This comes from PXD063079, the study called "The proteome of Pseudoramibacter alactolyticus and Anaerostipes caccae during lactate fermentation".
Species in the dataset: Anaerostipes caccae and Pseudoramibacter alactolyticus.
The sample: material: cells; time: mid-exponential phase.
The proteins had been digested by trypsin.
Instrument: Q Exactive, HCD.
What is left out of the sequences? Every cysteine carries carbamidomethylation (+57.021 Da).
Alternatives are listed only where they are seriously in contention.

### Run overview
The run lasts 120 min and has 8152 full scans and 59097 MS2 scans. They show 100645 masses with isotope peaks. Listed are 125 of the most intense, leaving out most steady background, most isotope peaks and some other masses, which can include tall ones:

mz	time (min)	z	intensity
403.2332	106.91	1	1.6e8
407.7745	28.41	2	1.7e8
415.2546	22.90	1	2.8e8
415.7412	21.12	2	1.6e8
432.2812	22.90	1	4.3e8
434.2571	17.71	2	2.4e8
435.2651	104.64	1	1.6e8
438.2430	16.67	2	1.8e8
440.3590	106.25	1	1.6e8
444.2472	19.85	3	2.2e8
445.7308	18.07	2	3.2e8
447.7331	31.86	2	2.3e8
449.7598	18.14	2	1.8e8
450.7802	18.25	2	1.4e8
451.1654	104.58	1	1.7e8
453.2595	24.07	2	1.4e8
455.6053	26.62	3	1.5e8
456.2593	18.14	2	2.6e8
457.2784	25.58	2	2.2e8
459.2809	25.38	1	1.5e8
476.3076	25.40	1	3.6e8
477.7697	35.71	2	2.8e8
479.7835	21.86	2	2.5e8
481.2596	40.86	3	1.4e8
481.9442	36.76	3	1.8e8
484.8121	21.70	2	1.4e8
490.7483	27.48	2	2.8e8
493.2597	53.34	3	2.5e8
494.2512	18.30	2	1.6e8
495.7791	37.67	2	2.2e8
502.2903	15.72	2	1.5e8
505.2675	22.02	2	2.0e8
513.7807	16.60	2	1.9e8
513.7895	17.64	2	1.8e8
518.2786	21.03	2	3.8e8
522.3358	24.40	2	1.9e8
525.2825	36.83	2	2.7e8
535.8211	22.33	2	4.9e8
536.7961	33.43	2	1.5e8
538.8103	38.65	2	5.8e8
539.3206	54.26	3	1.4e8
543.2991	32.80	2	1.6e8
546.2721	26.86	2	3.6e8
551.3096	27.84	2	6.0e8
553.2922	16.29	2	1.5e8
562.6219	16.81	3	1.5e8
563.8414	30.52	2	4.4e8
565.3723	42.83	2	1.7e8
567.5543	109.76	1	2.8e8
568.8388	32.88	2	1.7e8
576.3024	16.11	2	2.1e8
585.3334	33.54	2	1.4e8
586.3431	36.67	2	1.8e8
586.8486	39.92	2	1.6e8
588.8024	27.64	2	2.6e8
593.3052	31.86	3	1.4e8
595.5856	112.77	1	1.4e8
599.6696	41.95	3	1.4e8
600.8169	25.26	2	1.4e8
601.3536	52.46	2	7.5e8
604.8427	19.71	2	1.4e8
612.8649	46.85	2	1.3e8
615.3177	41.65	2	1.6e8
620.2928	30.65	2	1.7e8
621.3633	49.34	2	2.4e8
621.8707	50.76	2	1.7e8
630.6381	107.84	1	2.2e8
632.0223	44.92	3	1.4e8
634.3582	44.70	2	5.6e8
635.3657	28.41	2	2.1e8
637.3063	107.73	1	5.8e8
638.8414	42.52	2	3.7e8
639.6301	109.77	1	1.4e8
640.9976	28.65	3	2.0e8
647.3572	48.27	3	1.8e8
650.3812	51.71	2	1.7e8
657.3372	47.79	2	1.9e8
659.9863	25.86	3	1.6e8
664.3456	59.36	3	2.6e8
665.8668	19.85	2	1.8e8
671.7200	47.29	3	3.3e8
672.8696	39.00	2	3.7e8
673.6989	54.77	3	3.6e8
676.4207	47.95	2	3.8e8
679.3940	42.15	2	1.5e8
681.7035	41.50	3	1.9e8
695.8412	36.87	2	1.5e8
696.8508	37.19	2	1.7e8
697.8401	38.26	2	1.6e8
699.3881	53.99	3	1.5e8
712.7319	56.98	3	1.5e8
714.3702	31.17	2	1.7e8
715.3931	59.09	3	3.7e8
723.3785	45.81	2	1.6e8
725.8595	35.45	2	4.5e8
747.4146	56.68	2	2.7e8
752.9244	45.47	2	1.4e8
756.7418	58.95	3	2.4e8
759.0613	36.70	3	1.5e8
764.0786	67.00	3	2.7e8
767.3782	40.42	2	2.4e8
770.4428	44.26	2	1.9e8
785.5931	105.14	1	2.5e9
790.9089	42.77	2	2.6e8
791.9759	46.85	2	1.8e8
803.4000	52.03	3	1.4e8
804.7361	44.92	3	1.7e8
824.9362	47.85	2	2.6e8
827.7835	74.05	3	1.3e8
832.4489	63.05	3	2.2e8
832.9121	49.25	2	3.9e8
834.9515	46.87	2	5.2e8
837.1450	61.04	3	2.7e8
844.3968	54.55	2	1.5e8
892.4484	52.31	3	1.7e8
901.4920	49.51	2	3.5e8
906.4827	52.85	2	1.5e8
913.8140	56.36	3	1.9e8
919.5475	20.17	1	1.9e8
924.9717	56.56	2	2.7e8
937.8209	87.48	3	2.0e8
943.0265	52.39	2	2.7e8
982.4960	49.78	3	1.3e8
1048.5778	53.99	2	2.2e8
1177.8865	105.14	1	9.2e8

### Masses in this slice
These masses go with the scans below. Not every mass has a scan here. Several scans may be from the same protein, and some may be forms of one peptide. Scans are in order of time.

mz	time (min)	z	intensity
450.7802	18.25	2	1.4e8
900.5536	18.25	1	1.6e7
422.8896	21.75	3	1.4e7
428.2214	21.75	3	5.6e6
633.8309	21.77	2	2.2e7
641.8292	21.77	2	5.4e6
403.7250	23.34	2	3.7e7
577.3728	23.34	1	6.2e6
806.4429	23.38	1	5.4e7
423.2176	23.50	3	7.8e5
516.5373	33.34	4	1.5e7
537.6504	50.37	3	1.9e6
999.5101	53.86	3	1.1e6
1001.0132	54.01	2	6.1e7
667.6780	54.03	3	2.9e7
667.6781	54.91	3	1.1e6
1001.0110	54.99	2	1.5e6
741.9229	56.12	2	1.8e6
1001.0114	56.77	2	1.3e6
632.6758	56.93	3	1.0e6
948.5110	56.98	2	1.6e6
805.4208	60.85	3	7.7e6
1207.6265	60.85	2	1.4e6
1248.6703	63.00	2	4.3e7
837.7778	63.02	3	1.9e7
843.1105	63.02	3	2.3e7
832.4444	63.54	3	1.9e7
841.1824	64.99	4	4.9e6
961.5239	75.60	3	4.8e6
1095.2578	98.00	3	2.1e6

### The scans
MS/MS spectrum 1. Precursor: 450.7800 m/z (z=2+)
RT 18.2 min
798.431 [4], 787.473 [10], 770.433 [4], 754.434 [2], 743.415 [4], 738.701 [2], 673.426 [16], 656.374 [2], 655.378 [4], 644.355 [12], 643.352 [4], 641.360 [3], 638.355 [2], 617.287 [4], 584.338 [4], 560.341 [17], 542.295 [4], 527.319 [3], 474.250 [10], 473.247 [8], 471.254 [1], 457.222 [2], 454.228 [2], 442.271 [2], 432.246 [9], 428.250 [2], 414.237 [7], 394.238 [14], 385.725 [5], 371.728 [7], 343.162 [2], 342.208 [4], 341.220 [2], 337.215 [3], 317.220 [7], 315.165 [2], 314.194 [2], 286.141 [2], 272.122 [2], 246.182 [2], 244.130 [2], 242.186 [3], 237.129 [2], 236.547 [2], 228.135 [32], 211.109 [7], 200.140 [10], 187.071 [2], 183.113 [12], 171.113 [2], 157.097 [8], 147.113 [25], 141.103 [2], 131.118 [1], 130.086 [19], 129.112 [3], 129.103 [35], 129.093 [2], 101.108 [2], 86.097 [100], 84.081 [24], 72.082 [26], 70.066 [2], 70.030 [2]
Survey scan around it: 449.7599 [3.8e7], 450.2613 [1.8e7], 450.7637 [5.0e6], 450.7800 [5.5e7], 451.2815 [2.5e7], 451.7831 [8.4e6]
What each peak is: 147.113: y1; 246.182: y2; 317.220: y3; 432.246: y4; 560.341: y5; 673.426: y6; 337.215: y6++; 787.473: y7; 394.238: y7++; 228.135: b2; 341.220: b3; 584.338: b5; 655.378: b6; 129.103: y1-H2O; 130.086: y1-NH3; 414.237: y4-H2O; 385.725: y7-NH3++; 211.109: b2-NH3; 638.355: b6-NH3; 200.140: a2; 442.271: prec-NH3++; 171.113: AV internal; 187.071: DA internal; 242.186: IK internal; 244.130: KD internal; 286.141: DAV internal; 315.165: KDA internal; 428.250: IKDA internal; 471.254: NIKD internal; 72.082: Imm-V; 84.081: Imm-K-NH3; 86.097: Imm-L/I; 101.108: Imm-K
Peptide matches: {"LNIKDAVK": "secure"}
Source protein: Electron transfer flavoprotein FAD-binding domain protein (etfA, B0MCQ6, Anaerostipes caccae)

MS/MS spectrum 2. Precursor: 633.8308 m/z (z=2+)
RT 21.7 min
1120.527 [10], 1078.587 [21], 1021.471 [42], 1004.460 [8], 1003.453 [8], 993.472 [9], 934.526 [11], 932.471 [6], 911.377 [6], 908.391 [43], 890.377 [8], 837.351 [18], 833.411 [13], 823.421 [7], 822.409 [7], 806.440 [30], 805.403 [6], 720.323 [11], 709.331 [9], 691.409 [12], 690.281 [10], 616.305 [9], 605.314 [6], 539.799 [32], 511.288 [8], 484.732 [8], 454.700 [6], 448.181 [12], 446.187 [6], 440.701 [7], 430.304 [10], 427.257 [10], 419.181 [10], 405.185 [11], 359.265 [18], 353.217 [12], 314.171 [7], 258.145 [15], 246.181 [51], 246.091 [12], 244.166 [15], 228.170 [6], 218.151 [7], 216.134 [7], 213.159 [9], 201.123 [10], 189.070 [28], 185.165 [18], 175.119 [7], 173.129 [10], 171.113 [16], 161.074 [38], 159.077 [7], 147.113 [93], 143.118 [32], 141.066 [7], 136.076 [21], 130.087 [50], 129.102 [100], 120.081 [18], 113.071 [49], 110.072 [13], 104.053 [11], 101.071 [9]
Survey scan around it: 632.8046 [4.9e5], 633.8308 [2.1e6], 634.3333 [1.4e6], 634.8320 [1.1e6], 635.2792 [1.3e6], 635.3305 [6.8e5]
What each peak is: 147.113: y1; 246.181: y2; 359.265: y3; 430.304: y4; 691.409: y6; 806.440: y7; 934.526: y8; 511.288: y9++; 1078.587: y10; 539.799: y10++; 605.314: y11++; 189.070: b2; 246.091: b3; 690.281: b7; 837.351: b8; 419.181: b8++; 908.391: b9; 454.700: b9++; 1021.471: b10; 129.102: y1-H2O; 130.087: y1-NH3; 228.170: y2-H2O; 890.377: b9-H2O; 446.187: b9-NH3++; 1003.453: b10-H2O; 1004.460: b10-NH3; 161.074: a2; 185.165: LV-CO internal; 213.159: LV internal; 216.134: SK internal; 448.181: DNFA internal; 104.053: Imm-M; 120.081: Imm-F
Peptide matches: {"GMGSKDNFALVK": "secure"}
Source protein: Electron transfer flavoprotein FAD-binding domain protein (etfA, B0MCQ6, Anaerostipes caccae)

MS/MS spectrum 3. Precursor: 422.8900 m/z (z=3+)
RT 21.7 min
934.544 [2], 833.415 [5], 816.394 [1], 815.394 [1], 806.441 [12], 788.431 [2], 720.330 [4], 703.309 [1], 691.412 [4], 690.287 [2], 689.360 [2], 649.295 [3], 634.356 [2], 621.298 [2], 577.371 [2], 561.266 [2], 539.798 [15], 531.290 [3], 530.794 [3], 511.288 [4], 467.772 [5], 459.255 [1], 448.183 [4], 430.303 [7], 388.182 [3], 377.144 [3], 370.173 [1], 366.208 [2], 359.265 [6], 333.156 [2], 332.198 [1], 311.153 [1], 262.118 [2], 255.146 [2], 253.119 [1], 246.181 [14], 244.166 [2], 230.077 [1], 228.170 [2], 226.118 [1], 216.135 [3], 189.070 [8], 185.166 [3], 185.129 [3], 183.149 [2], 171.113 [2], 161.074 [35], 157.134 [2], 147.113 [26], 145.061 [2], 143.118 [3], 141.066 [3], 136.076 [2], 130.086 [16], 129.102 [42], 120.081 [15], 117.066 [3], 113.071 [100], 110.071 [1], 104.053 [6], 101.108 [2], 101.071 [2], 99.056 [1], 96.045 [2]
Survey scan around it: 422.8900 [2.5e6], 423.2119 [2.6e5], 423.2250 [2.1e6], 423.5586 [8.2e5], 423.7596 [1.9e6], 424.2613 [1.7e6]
Same neutral mass as scan 2, at another charge and at about the same time. Shared peaks include that scan's y2, y3, y4, y6, y7, y8, y9++ and y10++.
What each peak is: 147.113: y1; 246.181: y2; 359.265: y3; 430.303: y4; 577.371: y5; 691.412: y6; 806.441: y7; 934.544: y8; 467.772: y8++; 511.288: y9++; 539.798: y10++; 189.070: b2; 690.287: b7; 129.102: y1-H2O; 130.086: y1-NH3; 228.170: y2-H2O; 788.431: y7-H2O; 459.255: y8-NH3++; 530.794: y10-H2O++; 531.290: y10-NH3++; 161.074: a2; 117.066: GS-CO internal; 145.061: GS internal; 157.134: AL-CO internal; 185.129: AL internal; 216.135: SK internal; 230.077: DN internal; 262.118: NF internal; 332.198: FAL internal; 333.156: NFA internal; 377.144: DNF internal; 388.182: GSKD internal; 448.183: DNFA internal; 101.108: Imm-K; 104.053: Imm-M; 120.081: Imm-F
Peptide matches: {"GMGSKDNFALVK": "secure"}
Source protein: Electron transfer flavoprotein FAD-binding domain protein (etfA, B0MCQ6, Anaerostipes caccae)

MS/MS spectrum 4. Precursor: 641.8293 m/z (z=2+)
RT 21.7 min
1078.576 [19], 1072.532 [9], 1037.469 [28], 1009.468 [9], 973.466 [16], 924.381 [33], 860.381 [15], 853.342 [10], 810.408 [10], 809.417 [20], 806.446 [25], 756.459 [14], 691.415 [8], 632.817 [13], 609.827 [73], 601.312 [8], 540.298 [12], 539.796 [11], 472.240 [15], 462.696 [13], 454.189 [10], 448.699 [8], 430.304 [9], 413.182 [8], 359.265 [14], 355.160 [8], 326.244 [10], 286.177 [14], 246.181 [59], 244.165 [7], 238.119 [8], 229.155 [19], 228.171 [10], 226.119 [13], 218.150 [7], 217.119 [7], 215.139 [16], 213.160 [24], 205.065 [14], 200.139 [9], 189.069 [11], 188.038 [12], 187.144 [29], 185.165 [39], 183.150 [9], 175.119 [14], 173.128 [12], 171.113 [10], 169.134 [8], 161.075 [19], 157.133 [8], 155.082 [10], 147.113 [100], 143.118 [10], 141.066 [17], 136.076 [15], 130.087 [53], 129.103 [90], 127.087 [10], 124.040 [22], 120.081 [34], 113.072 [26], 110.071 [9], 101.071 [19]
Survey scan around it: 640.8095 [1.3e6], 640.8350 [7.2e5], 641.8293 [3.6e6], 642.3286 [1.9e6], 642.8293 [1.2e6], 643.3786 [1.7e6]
Compared with scan 3, the neutral mass is about 16.00 Da heavier. Recurring here: that scan's y1, y2, y3, y4, y6, y7 and y10++. Moved by the same mass: that scan's b2 to 205.065.
What each peak is: 147.113: y1; 246.181: y2; 359.265: y3; 430.304: y4; 691.415: y6; 806.446: y7; 1078.576: y10; 539.796: y10++; 205.065: b2; 853.342: b8; 924.381: b9; 462.696: b9++; 1037.469: b10; 129.103: y1-H2O; 130.087: y1-NH3; 228.171: y2-H2O; 229.155: y2-NH3; 141.066: b2-CH4SO; 454.189: b9-NH3++; 609.827: prec-CH4SO++; 632.817: prec-H2O++; 120.081: Imm-F; 540.298: y10++ isotope
Peptide matches: {"GM(+15.99)GSKDNFALVK": "secure"}
Source protein: Electron transfer flavoprotein FAD-binding domain protein (etfA, B0MCQ6, Anaerostipes caccae)

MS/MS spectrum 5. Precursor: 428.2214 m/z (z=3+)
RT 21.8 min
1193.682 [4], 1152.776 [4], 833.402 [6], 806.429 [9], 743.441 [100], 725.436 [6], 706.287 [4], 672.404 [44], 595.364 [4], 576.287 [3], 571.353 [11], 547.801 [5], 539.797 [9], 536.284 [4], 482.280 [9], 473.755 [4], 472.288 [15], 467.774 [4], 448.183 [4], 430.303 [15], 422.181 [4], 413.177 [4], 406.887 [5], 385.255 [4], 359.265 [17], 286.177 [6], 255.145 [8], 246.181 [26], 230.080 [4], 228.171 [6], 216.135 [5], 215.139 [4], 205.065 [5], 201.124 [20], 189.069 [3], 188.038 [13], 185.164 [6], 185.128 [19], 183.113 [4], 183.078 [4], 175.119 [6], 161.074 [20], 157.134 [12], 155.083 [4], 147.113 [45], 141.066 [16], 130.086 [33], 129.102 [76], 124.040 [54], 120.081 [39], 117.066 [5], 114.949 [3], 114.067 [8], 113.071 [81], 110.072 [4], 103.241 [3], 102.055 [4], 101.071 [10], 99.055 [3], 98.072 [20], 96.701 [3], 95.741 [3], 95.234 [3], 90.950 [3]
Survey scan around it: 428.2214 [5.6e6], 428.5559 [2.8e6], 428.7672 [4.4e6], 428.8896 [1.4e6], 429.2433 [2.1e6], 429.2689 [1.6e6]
The same neutral mass as scan 4, at another charge and at about the same time. Shared peaks include scan 4's b2, y1, y2, y3, y4 and y10++.
What each peak is: 147.113: y1; 246.181: y2; 359.265: y3; 430.303: y4; 467.774: y8++; 539.797: y10++; 205.065: b2; 706.287: b7; 129.102: y1-H2O; 130.086: y1-NH3; 228.171: y2-H2O; 141.066: b2-CH4SO; 406.887: prec-CH4SO+++; 448.183: DNFA internal; 120.081: Imm-F
Peptide matches: {"GM(+15.99)GSKDNFALVK": "secure"}
Source protein: Electron transfer flavoprotein FAD-binding domain protein (etfA, B0MCQ6, Anaerostipes caccae)

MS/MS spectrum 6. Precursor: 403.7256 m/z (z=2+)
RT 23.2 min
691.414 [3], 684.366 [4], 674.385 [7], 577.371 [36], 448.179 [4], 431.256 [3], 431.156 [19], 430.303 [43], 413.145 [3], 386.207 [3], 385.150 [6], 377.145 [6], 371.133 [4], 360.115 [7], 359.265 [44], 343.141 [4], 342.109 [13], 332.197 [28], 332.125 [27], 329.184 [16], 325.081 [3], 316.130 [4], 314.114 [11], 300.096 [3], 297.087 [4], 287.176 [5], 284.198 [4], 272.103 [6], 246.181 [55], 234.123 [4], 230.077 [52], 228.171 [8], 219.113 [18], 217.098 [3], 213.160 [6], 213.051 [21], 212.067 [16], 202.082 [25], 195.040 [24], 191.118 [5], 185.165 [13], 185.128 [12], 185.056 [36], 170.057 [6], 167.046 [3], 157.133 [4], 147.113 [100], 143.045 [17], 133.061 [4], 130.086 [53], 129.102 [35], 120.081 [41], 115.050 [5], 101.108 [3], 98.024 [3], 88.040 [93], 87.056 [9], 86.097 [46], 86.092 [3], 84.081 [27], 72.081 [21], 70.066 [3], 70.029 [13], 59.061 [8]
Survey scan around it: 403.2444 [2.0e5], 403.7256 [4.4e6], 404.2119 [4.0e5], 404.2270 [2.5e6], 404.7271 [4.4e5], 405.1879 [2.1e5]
Relative to scan 2, this peptide measures about 460.21 Da lighter. Shared peaks include that scan's y1, y2, y3, y4 and y6. Shifted by that mass: scan 2's b7 to 230.077 (b2 here), b8 to 377.145 (b3 here), b9 to 448.179 (b4 here).
What each peak is: 147.113: y1; 246.181: y2; 359.265: y3; 430.303: y4; 577.371: y5; 691.414: y6; 230.077: b2; 377.145: b3; 448.179: b4; 129.102: y1-H2O; 130.086: y1-NH3; 228.171: y2-H2O; 674.385: y6-NH3; 212.067: b2-H2O; 213.051: b2-NH3; 360.115: b3-NH3; 431.156: b4-NH3; 88.040: a1; 202.082: a2; 157.133: AL-CO internal; 185.128: AL internal; 185.165: LV-CO internal; 191.118: FA-CO internal; 213.160: LV internal; 219.113: FA internal; 284.198: ALV internal; 332.197: FAL internal; 72.081: Imm-V; 84.081: Imm-K-NH3; 86.097: Imm-L/I; 87.056: Imm-N; 101.108: Imm-K; 120.081: Imm-F
Peptide matches: {"DNFALVK": "secure"}
Source protein: Electron transfer flavoprotein FAD-binding domain protein (etfA, B0MCQ6, Anaerostipes caccae)

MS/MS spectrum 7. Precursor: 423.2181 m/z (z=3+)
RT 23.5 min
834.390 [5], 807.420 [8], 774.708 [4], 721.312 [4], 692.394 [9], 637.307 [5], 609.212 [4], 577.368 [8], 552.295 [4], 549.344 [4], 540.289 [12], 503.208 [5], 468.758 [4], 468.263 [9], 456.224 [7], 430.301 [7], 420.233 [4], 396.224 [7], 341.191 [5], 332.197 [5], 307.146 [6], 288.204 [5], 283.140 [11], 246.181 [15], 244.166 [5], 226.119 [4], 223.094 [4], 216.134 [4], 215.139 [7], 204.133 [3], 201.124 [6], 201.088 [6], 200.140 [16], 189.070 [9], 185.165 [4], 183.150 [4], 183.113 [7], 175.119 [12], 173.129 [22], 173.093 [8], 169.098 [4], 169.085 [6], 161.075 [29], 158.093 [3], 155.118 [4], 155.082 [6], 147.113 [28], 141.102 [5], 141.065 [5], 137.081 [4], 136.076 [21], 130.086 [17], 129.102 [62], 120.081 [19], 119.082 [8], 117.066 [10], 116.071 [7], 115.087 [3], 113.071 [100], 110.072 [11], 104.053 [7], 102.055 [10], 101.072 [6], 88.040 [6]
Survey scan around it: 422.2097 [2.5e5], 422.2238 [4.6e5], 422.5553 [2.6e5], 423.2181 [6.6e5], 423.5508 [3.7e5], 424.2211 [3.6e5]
Relative to scan 3, the neutral mass is about 0.98 Da heavier. Shared peaks include scan 3's b2, y1, y2, y4 and y5. Shifted by that mass, divided by the ion's charge: scan 3's y6 to 692.394, y7 to 807.420, y8++ to 468.263, y10++ to 540.289.
What each peak is: 147.113: y1; 246.181: y2; 430.301: y4; 577.368: y5; 692.394: y6; 807.420: y7; 468.263: y8++; 540.289: y10++; 189.070: b2; 129.102: y1-H2O; 130.086: y1-NH3; 161.075: a2; 332.197: FAL internal; 88.040: Imm-D; 104.053: Imm-M; 120.081: Imm-F
Peptide matches: {"GMGSKDN(+0.98)FALVK": "secure"}
Source protein: Electron transfer flavoprotein FAD-binding domain protein (etfA, B0MCQ6, Anaerostipes caccae)

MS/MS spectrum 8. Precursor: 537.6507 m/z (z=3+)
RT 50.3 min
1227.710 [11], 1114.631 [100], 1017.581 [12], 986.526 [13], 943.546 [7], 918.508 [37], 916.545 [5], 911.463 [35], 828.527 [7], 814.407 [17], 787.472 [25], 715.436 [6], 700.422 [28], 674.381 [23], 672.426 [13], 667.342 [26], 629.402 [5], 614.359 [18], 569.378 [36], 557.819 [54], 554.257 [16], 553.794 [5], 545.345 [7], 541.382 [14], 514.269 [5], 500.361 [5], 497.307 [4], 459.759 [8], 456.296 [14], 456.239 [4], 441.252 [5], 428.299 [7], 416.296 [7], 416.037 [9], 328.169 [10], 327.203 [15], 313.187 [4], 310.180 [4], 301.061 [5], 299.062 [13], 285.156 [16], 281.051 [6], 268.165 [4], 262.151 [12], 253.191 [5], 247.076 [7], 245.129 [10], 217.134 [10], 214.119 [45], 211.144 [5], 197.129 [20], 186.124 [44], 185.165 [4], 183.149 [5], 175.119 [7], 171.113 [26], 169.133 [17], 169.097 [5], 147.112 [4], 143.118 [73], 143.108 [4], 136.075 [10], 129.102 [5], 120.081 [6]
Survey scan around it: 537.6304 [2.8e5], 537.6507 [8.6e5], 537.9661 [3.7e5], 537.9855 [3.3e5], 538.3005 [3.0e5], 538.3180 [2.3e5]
What each peak is: 147.112: y1; 416.296: y3; 545.345: y4; 674.381: y5; 787.472: y6; 918.508: y7; 459.759: y7++; 1017.581: y8; 1114.631: y9; 557.819: y9++; 1227.710: y10; 614.359: y10++; 171.113: b2; 285.156: b3; 497.307: b5; 129.102: y1-H2O; 143.118: a2; 169.133: PV-CO internal; 183.149: LP-CO internal; 186.124: VN-CO internal; 197.129: PV internal; 211.144: LP internal; 214.119: VN internal; 313.187: VNV internal; 327.203: NVL internal; 328.169: PVM internal; 441.252: LPVM internal
Peptide matches: {"AVNVLPVMIEEIRK": "secure"}
Source protein: Electron transfer flavoprotein FAD-binding domain protein (etfA, B0MCQ6, Anaerostipes caccae)

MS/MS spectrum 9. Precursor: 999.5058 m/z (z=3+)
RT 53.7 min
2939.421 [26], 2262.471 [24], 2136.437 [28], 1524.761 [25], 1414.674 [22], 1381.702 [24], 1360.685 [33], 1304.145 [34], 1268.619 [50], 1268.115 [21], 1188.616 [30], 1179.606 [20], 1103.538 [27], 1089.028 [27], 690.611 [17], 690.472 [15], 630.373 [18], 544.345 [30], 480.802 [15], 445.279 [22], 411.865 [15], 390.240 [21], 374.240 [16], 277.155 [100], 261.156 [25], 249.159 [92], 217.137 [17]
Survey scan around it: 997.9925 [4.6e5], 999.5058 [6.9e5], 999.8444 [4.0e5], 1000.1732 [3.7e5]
What each peak is: 261.156: y2; 374.240: y3; 445.279: y4; 544.345: y5; 1268.619: y11; 1381.702: y12; 1103.538: y21++; 1188.616: y23++; 1304.145: y25++; 1360.685: y26++; 277.155: b2; 390.240: b3; 1179.606: y23-H2O++; 1268.115: b24-NH3++; 249.159: a2
Peptide matches: {"LYIACGISGATQHVSGIMN(+0.98)SDYIVAINK": "uncertain", "LYIACGISGATQ(+0.98)HVSGIMNSDYIVAINK": "outside chance"}
Source protein: Electron transfer flavoprotein FAD-binding domain protein (etfA, B0MCQ6, Anaerostipes caccae), if the peptide is right

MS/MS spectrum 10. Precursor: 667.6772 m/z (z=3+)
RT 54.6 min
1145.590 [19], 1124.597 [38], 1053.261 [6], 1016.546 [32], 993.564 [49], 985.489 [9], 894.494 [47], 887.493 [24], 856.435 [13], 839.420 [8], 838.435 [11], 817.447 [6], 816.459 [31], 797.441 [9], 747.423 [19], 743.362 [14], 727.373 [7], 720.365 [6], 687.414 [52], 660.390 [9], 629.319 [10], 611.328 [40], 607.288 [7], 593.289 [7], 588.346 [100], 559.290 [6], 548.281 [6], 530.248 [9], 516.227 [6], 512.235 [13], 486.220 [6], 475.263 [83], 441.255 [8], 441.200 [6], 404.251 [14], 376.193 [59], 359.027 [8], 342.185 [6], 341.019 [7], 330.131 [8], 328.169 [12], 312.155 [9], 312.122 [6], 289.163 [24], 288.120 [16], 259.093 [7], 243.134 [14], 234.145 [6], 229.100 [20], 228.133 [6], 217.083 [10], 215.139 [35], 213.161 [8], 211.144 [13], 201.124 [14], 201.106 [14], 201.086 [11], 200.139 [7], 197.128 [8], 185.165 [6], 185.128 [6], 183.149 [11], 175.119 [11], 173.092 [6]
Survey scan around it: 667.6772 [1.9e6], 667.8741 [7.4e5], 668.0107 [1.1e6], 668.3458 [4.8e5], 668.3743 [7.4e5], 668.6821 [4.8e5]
What each peak is: 175.119: y1; 289.163: y3; 376.193: y4; 475.263: y5; 588.346: y6; 687.414: y7; 816.459: y8; 887.493: y9; 1016.546: y10; 1145.590: y11; 243.134: b2; 530.248: b5; 629.319: b6; 743.362: b7; 856.435: b8; 985.489: b9; 727.373: y14-H2O++; 312.155: b3-H2O; 441.200: b4-H2O; 512.235: b5-H2O; 838.435: b8-H2O; 839.420: b8-NH3; 215.139: a2; 173.092: EA-CO internal; 185.165: VI-CO internal; 200.139: NL-CO internal; 201.086: EA internal; 201.124: IS internal; 213.161: VI internal; 217.083: SE internal; 228.133: NL internal; 259.093: EE internal; 288.120: SEA internal; 312.122: EEA-H2O internal; 330.131: EEA internal; 486.220: NLEE internal
Peptide matches: {"EISEAVNLEEAEVIVSGGR": "secure"}
Source protein: Electron transfer flavoprotein FAD-binding domain protein (etfA, B0MCQ6, Anaerostipes caccae)

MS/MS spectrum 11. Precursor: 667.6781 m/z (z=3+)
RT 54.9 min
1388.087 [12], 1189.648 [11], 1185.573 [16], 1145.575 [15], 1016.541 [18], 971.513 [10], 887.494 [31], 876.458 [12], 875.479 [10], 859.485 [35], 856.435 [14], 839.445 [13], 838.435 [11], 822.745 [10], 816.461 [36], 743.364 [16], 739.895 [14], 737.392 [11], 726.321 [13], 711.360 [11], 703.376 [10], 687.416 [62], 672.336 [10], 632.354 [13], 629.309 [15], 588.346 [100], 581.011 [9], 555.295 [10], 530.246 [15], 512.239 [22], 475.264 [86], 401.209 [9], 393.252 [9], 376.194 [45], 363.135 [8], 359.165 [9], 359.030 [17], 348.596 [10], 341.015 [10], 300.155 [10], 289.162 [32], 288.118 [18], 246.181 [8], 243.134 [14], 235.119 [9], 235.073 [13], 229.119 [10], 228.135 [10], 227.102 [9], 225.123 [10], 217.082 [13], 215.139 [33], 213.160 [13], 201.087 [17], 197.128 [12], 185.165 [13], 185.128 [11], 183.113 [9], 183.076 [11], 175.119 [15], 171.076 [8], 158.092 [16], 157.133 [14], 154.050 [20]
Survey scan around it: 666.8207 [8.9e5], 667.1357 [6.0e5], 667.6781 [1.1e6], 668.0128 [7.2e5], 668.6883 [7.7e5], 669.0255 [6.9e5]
Same precursor as scan 10 and at about the same time. The peaks in common include that scan's y4, y5, y6, y7, y8, y9, y10 and y11.
What each peak is: 175.119: y1; 289.162: y3; 376.194: y4; 475.264: y5; 588.346: y6; 687.416: y7; 816.461: y8; 887.494: y9; 1016.541: y10; 1145.575: y11; 243.134: b2; 530.246: b5; 629.309: b6; 743.364: b7; 856.435: b8; 1185.573: b11; 158.092: y1-NH3; 359.165: y4-NH3; 225.123: b2-H2O; 512.239: b5-H2O; 726.321: b7-NH3; 838.435: b8-H2O; 215.139: a2; 183.076: EA-H2O internal; 185.165: VI-CO internal; 201.087: EA internal; 213.160: VI internal; 217.082: SE internal; 228.135: NL internal; 229.119: EV internal; 288.118: SEA internal; 300.155: EAV internal
Peptide matches: {"EISEAVNLEEAEVIVSGGR": "secure"}
Source protein: Electron transfer flavoprotein FAD-binding domain protein (etfA, B0MCQ6, Anaerostipes caccae)

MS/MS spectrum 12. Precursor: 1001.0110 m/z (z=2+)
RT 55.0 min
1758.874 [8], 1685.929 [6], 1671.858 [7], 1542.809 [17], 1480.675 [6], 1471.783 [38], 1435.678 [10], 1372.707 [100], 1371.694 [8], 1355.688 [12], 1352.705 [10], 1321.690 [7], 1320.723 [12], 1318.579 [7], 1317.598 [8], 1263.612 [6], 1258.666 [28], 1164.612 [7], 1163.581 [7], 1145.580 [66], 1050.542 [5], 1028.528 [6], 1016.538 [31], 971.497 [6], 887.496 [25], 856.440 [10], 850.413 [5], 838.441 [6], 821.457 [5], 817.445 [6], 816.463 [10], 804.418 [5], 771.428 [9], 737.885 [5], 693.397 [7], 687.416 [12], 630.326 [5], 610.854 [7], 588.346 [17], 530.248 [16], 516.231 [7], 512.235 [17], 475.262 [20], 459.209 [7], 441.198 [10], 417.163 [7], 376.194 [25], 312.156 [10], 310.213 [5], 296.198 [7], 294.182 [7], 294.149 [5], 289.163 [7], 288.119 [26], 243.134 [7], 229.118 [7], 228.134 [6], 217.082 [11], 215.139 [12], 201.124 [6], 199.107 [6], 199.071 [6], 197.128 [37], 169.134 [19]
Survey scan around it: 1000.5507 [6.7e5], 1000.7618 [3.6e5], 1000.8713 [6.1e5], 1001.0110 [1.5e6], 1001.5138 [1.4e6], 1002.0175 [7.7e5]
Same neutral mass as scan 10, at another charge and at about the same time. The peaks in common include scan 10's y4, y5, y6, y7, y8, y9, y10 and y11.
What each peak is: 289.163: y3; 376.194: y4; 475.262: y5; 588.346: y6; 687.416: y7; 816.463: y8; 887.496: y9; 1016.538: y10; 1145.580: y11; 1258.666: y12; 1372.707: y13; 1471.783: y14; 1542.809: y15; 1671.858: y16; 1758.874: y17; 243.134: b2; 459.209: b4; 530.248: b5; 856.440: b8; 1355.688: y13-NH3; 312.156: b3-H2O; 441.198: b4-H2O; 512.235: b5-H2O; 215.139: a2; 199.071: SE-H2O internal; 201.124: IS internal; 217.082: SE internal; 228.134: NL internal; 229.118: EV internal; 288.119: SEA internal
Peptide matches: {"EISEAVNLEEAEVIVSGGR": "secure"}
Source protein: Electron transfer flavoprotein FAD-binding domain protein (etfA, B0MCQ6, Anaerostipes caccae)

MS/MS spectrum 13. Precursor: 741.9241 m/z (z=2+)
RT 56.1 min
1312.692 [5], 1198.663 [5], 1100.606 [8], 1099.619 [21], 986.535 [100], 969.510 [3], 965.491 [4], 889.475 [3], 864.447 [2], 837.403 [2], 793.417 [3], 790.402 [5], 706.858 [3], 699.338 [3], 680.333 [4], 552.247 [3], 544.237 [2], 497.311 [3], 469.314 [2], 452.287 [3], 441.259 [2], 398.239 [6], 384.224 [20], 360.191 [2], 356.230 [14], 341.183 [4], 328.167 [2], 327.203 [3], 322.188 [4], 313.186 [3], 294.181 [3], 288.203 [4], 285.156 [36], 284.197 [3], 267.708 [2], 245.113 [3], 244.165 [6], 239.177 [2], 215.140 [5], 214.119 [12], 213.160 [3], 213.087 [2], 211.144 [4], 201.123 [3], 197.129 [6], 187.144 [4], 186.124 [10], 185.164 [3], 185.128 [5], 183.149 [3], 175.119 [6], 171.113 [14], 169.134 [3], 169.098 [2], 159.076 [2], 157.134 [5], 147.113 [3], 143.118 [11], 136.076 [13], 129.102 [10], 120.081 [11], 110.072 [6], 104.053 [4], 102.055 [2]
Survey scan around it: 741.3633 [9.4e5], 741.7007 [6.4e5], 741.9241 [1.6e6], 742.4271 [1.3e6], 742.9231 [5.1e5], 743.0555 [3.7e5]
Against scan 8, the neutral mass is about 128.10 Da lighter. Recurring here: scan 8's b2, b3 and b5. Moved by the same mass: scan 8's y3 to 288.203 (y2 here), y8 to 889.475 (y7 here), y9 to 986.535 (y8 here), y10 to 1099.619 (y9 here).
What each peak is: 175.119: y1; 288.203: y2; 889.475: y7; 986.535: y8; 1099.619: y9; 171.113: b2; 285.156: b3; 384.224: b4; 497.311: b5; 969.510: y8-NH3; 143.118: a2; 356.230: a4; 469.314: a5; 169.134: PV-CO internal; 183.149: LP-CO internal; 185.164: VL-CO internal; 186.124: VN-CO internal; 197.129: PV internal; 211.144: LP internal; 213.160: VL internal; 214.119: VN internal; 313.186: VNV internal; 327.203: NVL internal; 328.167: PVM internal; 699.338: PVMIEE internal; 102.055: Imm-E; 104.053: Imm-M
Peptide matches: {"AVNVLPVMIEEIR": "secure"}
Source protein: Electron transfer flavoprotein FAD-binding domain protein (etfA, B0MCQ6, Anaerostipes caccae)

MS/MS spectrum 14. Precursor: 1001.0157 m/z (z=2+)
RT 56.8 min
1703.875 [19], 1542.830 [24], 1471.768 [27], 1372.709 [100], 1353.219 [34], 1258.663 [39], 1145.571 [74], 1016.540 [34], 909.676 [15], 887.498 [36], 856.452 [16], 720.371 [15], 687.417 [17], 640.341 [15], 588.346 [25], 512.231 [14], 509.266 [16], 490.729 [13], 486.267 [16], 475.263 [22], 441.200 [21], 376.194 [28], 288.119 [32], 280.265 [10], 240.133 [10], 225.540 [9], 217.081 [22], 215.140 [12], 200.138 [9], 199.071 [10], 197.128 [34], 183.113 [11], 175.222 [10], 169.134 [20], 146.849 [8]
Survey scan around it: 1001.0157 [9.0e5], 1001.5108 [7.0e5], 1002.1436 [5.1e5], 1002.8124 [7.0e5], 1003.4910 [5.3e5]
The same neutral mass as scan 11, at another charge, but 2 min later. The peaks in common include that scan's b8, y4, y5, y6, y7, y9, y10 and y11.
What each peak is: 376.194: y4; 475.263: y5; 588.346: y6; 687.417: y7; 887.498: y9; 1016.540: y10; 1145.571: y11; 1258.663: y12; 1372.709: y13; 1471.768: y14; 1542.830: y15; 856.452: b8; 441.200: b4-H2O; 512.231: b5-H2O; 215.140: a2; 199.071: SE-H2O internal; 217.081: SE internal; 288.119: SEA internal
Peptide matches: {"EISEAVNLEEAEVIVSGGR": "secure"}
Source protein: Electron transfer flavoprotein FAD-binding domain protein (etfA, B0MCQ6, Anaerostipes caccae)

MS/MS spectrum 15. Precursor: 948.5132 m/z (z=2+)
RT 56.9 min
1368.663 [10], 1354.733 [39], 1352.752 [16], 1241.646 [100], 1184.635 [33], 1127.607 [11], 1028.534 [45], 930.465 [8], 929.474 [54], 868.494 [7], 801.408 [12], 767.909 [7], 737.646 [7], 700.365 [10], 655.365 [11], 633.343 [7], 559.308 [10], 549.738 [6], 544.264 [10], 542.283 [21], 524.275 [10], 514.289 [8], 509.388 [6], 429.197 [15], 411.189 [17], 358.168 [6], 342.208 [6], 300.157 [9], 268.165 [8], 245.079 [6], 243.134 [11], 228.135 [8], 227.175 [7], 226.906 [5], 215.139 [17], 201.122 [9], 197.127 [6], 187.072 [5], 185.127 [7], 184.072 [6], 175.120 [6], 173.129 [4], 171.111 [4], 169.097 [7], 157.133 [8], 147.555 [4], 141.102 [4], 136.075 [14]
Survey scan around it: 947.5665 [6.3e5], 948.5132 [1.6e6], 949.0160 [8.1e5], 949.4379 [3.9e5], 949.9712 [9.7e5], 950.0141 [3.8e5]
What each peak is: 544.264: y5; 700.365: y6; 801.408: y7; 929.474: y9; 1028.534: y10; 1127.607: y11; 1184.635: y12; 1241.646: y13; 1354.733: y14; 243.134: b2; 429.197: b4; 542.283: b5; 655.365: b6; 868.494: b9; 1352.752: b14; 245.079: y2-H2O; 358.168: y3-H2O; 411.189: b4-H2O; 524.275: b5-H2O; 215.139: a2; 514.289: a5; 141.102: PA-CO internal; 157.133: LA-CO internal; 169.097: PA internal; 185.127: LA internal; 187.072: AD internal; 227.175: LL internal; 228.135: LGG internal; 300.157: LAD internal
Peptide matches: {"ELADLLGGVVGATRPAIED": "secure"}
Source protein: Electron transfer flavoprotein FAD-binding domain protein (etfA, B0MCQ6, Anaerostipes caccae)

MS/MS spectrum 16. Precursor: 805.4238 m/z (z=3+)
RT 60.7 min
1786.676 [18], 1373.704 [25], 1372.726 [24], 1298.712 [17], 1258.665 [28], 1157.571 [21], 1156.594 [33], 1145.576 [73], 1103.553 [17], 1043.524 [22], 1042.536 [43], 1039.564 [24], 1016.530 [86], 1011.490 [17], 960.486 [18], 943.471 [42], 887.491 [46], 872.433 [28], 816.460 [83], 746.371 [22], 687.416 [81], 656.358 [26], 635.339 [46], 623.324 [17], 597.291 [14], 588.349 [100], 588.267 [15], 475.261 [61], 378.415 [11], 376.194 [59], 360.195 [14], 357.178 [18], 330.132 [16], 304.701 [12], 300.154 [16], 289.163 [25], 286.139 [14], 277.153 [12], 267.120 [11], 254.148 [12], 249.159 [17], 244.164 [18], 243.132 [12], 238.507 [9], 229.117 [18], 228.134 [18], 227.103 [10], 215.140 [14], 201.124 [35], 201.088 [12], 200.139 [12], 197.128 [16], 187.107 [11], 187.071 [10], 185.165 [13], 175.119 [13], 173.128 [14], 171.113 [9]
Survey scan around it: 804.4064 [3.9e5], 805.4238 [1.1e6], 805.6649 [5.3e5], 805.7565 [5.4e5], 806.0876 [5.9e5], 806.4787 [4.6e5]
Relative to scan 14, this peptide measures about 413.23 Da heavier. The peaks in common include that scan's y5, y6, y7, y9, y10, y11, y12 and y13.
What each peak is: 175.119: y1; 289.163: y3; 376.194: y4; 475.261: y5; 588.349: y6; 687.416: y7; 816.460: y8; 887.491: y9; 1016.530: y10; 1145.576: y11; 1258.665: y12; 1372.726: y13; 187.071: b2; 286.139: b3; 656.358: b6; 872.433: b8; 943.471: b9; 1042.536: b10; 1156.594: b11; 635.339: b12++; 171.113: AV internal; 173.128: IS-CO internal; 187.107: VS internal; 200.139: NL-CO internal; 201.088: EA internal; 201.124: IS internal; 215.140: EI-CO internal; 228.134: NL internal; 229.117: EV internal; 243.132: EI internal; 300.154: EAV internal; 330.132: EEA internal; 357.178: NLE internal
Peptide matches: {"DAVKEISEAVNLEEAEVIVSGGR": "secure"}
Source protein: Electron transfer flavoprotein FAD-binding domain protein (etfA, B0MCQ6, Anaerostipes caccae)

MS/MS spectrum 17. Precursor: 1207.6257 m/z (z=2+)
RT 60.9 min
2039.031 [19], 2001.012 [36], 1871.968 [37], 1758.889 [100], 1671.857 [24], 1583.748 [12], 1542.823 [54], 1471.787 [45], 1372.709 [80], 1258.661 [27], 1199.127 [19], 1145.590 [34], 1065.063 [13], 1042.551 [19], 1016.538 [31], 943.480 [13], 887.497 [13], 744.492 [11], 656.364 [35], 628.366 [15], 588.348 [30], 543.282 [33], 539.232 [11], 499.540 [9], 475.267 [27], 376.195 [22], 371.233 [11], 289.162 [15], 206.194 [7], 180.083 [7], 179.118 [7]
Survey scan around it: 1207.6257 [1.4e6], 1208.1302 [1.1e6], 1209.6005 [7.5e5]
The same neutral mass as scan 16, at another charge and at about the same time. The peaks in common include that scan's y4, y5, y6, y9, y10, y11, y12 and y13.
What each peak is: 289.162: y3; 376.195: y4; 475.267: y5; 588.348: y6; 887.497: y9; 1016.538: y10; 1145.590: y11; 1258.661: y12; 1372.709: y13; 1471.787: y14; 1542.823: y15; 1671.857: y16; 1758.889: y17; 1871.968: y18; 2001.012: y19; 1065.063: y20++; 543.282: b5; 656.364: b6; 943.480: b9; 1042.551: b10; 2039.031: b19; 628.366: a6; 1199.127: prec-NH3++
Peptide matches: {"DAVKEISEAVNLEEAEVIVSGGR": "secure"}
Source protein: Electron transfer flavoprotein FAD-binding domain protein (etfA, B0MCQ6, Anaerostipes caccae)

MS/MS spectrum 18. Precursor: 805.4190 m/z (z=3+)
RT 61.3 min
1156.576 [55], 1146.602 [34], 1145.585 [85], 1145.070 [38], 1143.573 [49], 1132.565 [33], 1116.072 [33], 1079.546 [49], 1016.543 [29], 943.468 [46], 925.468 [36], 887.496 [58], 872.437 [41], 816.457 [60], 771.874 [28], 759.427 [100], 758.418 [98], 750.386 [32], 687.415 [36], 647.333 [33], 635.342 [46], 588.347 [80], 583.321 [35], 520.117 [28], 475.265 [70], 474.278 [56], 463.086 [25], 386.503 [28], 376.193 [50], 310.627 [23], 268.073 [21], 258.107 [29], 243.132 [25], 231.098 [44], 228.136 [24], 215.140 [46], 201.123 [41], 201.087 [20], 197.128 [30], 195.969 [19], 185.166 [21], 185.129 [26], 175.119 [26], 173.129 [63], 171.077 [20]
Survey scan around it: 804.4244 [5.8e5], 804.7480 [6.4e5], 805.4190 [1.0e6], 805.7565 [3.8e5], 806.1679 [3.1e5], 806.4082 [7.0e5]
Same neutral mass as scan 17, in a different charge state and at about the same time. Recurring here: that scan's b9, y4, y5, y6, y9, y10 and y11.
What each peak is: 175.119: y1; 376.193: y4; 475.265: y5; 588.347: y6; 687.415: y7; 816.457: y8; 887.496: y9; 1016.543: y10; 1145.585: y11; 872.437: b8; 943.468: b9; 1156.576: b11; 635.342: b12++; 925.468: b9-H2O
Peptide matches: {"DAVKEISEAVNLEEAEVIVSGGR": "secure"}
Source protein: Electron transfer flavoprotein FAD-binding domain protein (etfA, B0MCQ6, Anaerostipes caccae)

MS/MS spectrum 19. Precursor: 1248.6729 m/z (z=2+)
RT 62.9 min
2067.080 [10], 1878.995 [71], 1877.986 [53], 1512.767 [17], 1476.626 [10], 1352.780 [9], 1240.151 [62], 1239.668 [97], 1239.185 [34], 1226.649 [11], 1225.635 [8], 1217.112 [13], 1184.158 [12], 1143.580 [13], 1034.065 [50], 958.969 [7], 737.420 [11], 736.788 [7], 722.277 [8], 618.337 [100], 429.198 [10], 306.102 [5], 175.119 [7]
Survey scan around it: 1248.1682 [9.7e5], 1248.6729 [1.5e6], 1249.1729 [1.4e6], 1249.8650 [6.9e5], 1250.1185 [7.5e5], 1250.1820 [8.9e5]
What each peak is: 175.119: y1; 618.337: y5; 1143.580: y10; 1034.065: y20++; 429.198: b4; 1877.986: b19; 1239.668: prec-NH3++; 1878.995: b19 isotope
Peptide matches: {"ELADLLGGVVGATRPAIEDGWISR selected as M+1": "uncertain"}
Source protein: Electron transfer flavoprotein FAD-binding domain protein (etfA, B0MCQ6, Anaerostipes caccae), if the peptide is right

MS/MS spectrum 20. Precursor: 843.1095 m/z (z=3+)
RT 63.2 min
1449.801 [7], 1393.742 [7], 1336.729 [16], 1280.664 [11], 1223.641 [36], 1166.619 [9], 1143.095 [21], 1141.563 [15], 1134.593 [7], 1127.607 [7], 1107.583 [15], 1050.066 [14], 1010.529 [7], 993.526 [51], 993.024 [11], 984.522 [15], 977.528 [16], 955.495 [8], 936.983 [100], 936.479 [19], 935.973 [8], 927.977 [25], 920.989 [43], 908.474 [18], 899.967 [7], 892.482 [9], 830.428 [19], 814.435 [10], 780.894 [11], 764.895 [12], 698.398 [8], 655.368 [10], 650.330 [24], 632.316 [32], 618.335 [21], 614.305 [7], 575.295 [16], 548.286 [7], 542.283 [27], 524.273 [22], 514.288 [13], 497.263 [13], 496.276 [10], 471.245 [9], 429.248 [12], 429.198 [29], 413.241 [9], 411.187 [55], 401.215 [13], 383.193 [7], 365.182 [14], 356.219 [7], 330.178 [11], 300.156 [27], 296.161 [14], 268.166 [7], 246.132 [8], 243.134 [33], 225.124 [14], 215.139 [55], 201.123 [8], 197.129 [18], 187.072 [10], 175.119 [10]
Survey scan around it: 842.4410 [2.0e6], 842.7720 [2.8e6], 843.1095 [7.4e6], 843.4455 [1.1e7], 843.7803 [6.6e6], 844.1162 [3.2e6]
What each peak is: 175.119: y1; 650.330: y5; 780.894: y14++; 830.428: y15++; 908.474: y17++; 936.983: y18++; 993.526: y19++; 1050.066: y20++; 1107.583: y21++; 1143.095: y22++; 243.134: b2; 429.198: b4; 542.283: b5; 655.368: b6; 1449.801: b15; 575.295: y4-H2O; 632.316: y5-H2O; 899.967: y17-NH3++; 927.977: y18-H2O++; 984.522: y19-H2O++; 1134.593: y22-NH3++; 225.124: b2-H2O; 296.161: b3-H2O; 411.187: b4-H2O; 524.273: b5-H2O; 215.139: a2; 514.288: a5; 187.072: AD internal; 201.123: IS internal; 300.156: LAD internal; 413.241: LADL internal
Peptide matches: {"ELADLLGGVVGATRPAIEDGW(+31.99)ISR": "outside chance"}
Source protein: Electron transfer flavoprotein FAD-binding domain protein (etfA, B0MCQ6, Anaerostipes caccae), if the peptide is right

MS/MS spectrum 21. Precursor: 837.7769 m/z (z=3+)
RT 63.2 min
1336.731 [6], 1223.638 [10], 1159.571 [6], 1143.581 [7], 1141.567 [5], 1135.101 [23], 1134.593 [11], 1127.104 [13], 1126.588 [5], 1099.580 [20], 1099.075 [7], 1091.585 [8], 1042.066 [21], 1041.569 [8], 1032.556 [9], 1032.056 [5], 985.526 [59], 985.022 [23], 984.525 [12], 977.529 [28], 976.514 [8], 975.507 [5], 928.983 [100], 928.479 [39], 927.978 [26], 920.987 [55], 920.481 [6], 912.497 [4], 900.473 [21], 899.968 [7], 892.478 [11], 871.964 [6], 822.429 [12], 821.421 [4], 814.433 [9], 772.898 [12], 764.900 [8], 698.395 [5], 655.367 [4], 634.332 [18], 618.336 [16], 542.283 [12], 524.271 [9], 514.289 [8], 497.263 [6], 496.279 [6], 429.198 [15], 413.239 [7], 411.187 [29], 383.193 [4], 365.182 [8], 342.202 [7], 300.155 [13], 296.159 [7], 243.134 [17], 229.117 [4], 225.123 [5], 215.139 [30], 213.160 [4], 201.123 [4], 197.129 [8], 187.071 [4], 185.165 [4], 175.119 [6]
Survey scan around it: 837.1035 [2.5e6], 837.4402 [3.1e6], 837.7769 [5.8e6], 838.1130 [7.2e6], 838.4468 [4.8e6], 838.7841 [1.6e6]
What each peak is: 175.119: y1; 634.332: y5; 1159.571: y10; 772.898: y14++; 822.429: y15++; 871.964: y16++; 900.473: y17++; 928.983: y18++; 985.526: y19++; 1042.066: y20++; 1099.580: y21++; 1135.101: y22++; 243.134: b2; 429.198: b4; 542.283: b5; 655.367: b6; 1141.567: y10-H2O; 976.514: y19-H2O++; 1126.588: y22-NH3++; 225.123: b2-H2O; 296.159: b3-H2O; 411.187: b4-H2O; 524.271: b5-H2O; 215.139: a2; 514.289: a5; 187.071: AD internal; 201.123: IS internal; 229.117: DL internal; 300.155: LAD internal; 342.202: DLL internal; 413.239: LADL internal
Peptide matches: {"ELADLLGGVVGATRPAIEDGW(+15.99)ISR": "uncertain", "ELADLLGGVVGATRP(+15.99)AIEDGWISR": "outside chance"}
Source protein: Electron transfer flavoprotein FAD-binding domain protein (etfA, B0MCQ6, Anaerostipes caccae), if the peptide is right

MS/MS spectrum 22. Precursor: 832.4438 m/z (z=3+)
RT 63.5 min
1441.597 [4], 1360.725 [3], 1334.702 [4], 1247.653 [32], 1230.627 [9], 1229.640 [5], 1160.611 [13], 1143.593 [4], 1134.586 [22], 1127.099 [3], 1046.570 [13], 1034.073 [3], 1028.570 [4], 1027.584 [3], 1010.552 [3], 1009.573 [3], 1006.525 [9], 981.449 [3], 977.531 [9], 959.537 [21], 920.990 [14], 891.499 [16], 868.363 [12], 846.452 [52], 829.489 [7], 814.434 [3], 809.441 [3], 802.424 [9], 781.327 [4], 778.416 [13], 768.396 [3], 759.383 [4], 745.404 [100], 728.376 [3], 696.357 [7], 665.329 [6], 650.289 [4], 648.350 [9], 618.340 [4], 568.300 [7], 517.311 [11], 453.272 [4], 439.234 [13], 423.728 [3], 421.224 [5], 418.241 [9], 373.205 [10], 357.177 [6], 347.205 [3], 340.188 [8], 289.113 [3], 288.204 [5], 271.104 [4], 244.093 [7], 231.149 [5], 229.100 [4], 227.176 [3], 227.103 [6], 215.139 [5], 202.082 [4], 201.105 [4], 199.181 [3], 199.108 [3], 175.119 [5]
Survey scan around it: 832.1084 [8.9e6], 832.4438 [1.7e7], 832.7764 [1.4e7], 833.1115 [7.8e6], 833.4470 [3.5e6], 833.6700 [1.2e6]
What each peak is: 175.119: y1; 347.205: y3; 418.241: y4; 517.311: y5; 648.350: y6; 745.404: y7; 373.205: y7++; 846.452: y8; 423.728: y8++; 959.537: y9; 1046.570: y10; 1160.611: y11; 1360.725: y13; 439.234: b3; 665.329: b5; 778.416: b6; 891.499: b7; 1006.525: b8; 1134.586: b9; 1334.702: b11; 768.396: b13++; 728.376: y7-NH3; 1143.593: y11-NH3; 421.224: b3-H2O; 759.383: b13-H2O++; 1247.653: prec++; 199.108: TP internal; 199.181: LI-CO internal; 201.105: PM-CO internal; 202.082: SN internal; 215.139: LT internal; 227.103: PE internal; 227.176: LI internal; 229.100: PM internal; 244.093: DQ internal; 271.104: SNS-H2O internal; 289.113: SNS internal; 340.188: PEL internal; 357.177: IDQ internal; 453.272: PELI internal; 568.300: PELID internal; 696.357: PELIDQ internal
Peptide matches: {"KYFPELIDQISNSLTPMVATAR selected as M+1": "probable"}
Source protein: 4Fe-4S binding domain protein (ANACAC_03651, B0MJ46, Anaerostipes caccae)

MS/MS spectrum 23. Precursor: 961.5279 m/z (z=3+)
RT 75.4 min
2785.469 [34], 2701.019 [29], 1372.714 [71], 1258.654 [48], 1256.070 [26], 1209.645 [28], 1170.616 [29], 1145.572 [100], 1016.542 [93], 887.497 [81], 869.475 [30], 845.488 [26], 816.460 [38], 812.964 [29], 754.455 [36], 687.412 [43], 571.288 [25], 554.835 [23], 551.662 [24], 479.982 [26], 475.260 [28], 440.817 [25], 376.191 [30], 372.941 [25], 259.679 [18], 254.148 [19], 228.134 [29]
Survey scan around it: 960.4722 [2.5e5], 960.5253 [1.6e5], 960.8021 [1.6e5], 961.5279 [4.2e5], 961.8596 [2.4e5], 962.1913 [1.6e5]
Compared with scan 16, this peptide measures about 468.31 Da heavier. The peaks in common include that scan's y5, y7, y8, y9, y10, y11, y12 and y13. Moved by the same mass, divided by the ion's charge: scan 16's b3 to 754.455 (b7 here), b12++ to 869.475 (b16++ here).
What each peak is: 376.191: y4; 475.260: y5; 687.412: y7; 816.460: y8; 887.497: y9; 1016.542: y10; 1145.572: y11; 1258.654: y12; 1372.714: y13; 228.134: b2; 754.455: b7; 812.964: b15++; 869.475: b16++
Peptide matches: {"LNIKDAVKEISEAVNLEEAEVIVSGGR": "probable"}
Source protein: Electron transfer flavoprotein FAD-binding domain protein (etfA, B0MCQ6, Anaerostipes caccae)

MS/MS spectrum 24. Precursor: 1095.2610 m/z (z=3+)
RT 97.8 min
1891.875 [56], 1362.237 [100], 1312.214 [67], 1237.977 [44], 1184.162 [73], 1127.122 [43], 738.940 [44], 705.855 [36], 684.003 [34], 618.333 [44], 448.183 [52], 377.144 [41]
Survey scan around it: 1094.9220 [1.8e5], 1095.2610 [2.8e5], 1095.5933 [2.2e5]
What each peak is: 618.333: y5; 1127.122: y22++; 1312.214: y25++; 377.144: b3; 448.183: b4
Peptide matches: {"DNFALVKELADLLGGVVGATRPAIEDGWISR selected as M+1": "uncertain"}
Source protein: Electron transfer flavoprotein FAD-binding domain protein (etfA, B0MCQ6, Anaerostipes caccae), if the peptide is right

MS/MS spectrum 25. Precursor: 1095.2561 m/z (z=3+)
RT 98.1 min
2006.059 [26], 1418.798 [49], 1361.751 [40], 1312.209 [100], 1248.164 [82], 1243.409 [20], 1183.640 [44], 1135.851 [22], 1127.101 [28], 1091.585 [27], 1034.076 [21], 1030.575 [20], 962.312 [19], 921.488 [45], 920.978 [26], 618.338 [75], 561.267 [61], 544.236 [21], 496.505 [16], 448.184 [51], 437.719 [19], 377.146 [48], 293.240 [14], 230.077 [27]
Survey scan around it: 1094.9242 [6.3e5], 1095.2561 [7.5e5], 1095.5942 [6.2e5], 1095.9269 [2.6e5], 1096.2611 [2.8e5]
What each peak is: 618.338: y5; 920.978: y18++; 1034.076: y20++; 1091.585: y21++; 1127.101: y22++; 1183.640: y23++; 1248.164: y24++; 1312.209: y25++; 230.077: b2; 377.146: b3; 448.184: b4; 561.267: b5; 544.236: b5-NH3
Peptide matches: {"DNFALVKELADLLGGVVGATRPAIEDGWISR selected as M+1": "probable"}
Source protein: Electron transfer flavoprotein FAD-binding domain protein (etfA, B0MCQ6, Anaerostipes caccae)

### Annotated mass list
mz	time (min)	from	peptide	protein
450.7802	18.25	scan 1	LNIKDAVK	etfA
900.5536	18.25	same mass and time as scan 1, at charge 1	LNIKDAVK	etfA
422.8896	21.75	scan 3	GMGSKDNFALVK	etfA
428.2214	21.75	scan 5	GM(+15.99)GSKDNFALVK	etfA
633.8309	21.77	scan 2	GMGSKDNFALVK	etfA
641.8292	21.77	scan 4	GM(+15.99)GSKDNFALVK	etfA
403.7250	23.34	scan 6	DNFALVK	etfA
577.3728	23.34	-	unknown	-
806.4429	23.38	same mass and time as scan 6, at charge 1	DNFALVK	etfA
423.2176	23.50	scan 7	GMGSKDN(+0.98)FALVK	etfA
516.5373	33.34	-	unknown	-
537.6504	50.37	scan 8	AVNVLPVMIEEIRK	etfA
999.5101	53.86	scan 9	LYIACGISGATQHVSGIMN(+0.98)SDYIVAINK (only a guess)	etfA, if the peptide is right
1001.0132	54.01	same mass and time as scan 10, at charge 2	EISEAVNLEEAEVIVSGGR	etfA
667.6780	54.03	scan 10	EISEAVNLEEAEVIVSGGR	etfA
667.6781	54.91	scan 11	EISEAVNLEEAEVIVSGGR	etfA
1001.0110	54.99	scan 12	EISEAVNLEEAEVIVSGGR	etfA
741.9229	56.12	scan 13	AVNVLPVMIEEIR	etfA
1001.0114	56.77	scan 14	EISEAVNLEEAEVIVSGGR	etfA
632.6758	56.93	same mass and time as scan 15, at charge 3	ELADLLGGVVGATRPAIED	etfA
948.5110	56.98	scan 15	ELADLLGGVVGATRPAIED	etfA
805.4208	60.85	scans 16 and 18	DAVKEISEAVNLEEAEVIVSGGR	etfA
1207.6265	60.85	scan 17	DAVKEISEAVNLEEAEVIVSGGR	etfA
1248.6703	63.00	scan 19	ELADLLGGVVGATRPAIEDGWISR selected as M+1 (uncertain)	etfA, if the peptide is right
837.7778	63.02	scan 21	ELADLLGGVVGATRPAIEDGW(+15.99)ISR (only a guess)	etfA, if the peptide is right
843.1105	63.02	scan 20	ELADLLGGVVGATRPAIEDGW(+31.99)ISR (only a guess)	etfA, if the peptide is right
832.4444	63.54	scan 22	KYFPELIDQISNSLTPMVATAR selected as M+1	4Fe-4S binding domain protein (B0MJ46)
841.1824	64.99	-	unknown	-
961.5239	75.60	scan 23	LNIKDAVKEISEAVNLEEAEVIVSGGR	etfA
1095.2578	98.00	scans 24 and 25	DNFALVKELADLLGGVVGATRPAIEDGWISR selected as M+1	etfA

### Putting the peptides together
- Scans 1, 2, 3, 4, 5, 6, 7, 8, 10, 11, 12, 13, 14, 15, 16, 17, 18, 23 and 25: 10 peptides of Electron transfer flavoprotein FAD-binding domain protein (etfA, B0MCQ6, Anaerostipes caccae). These scans cover residues 202-264 and 324-337 of its 342 residues. Scans 9, 19, 20, 21 and 24 may belong here too.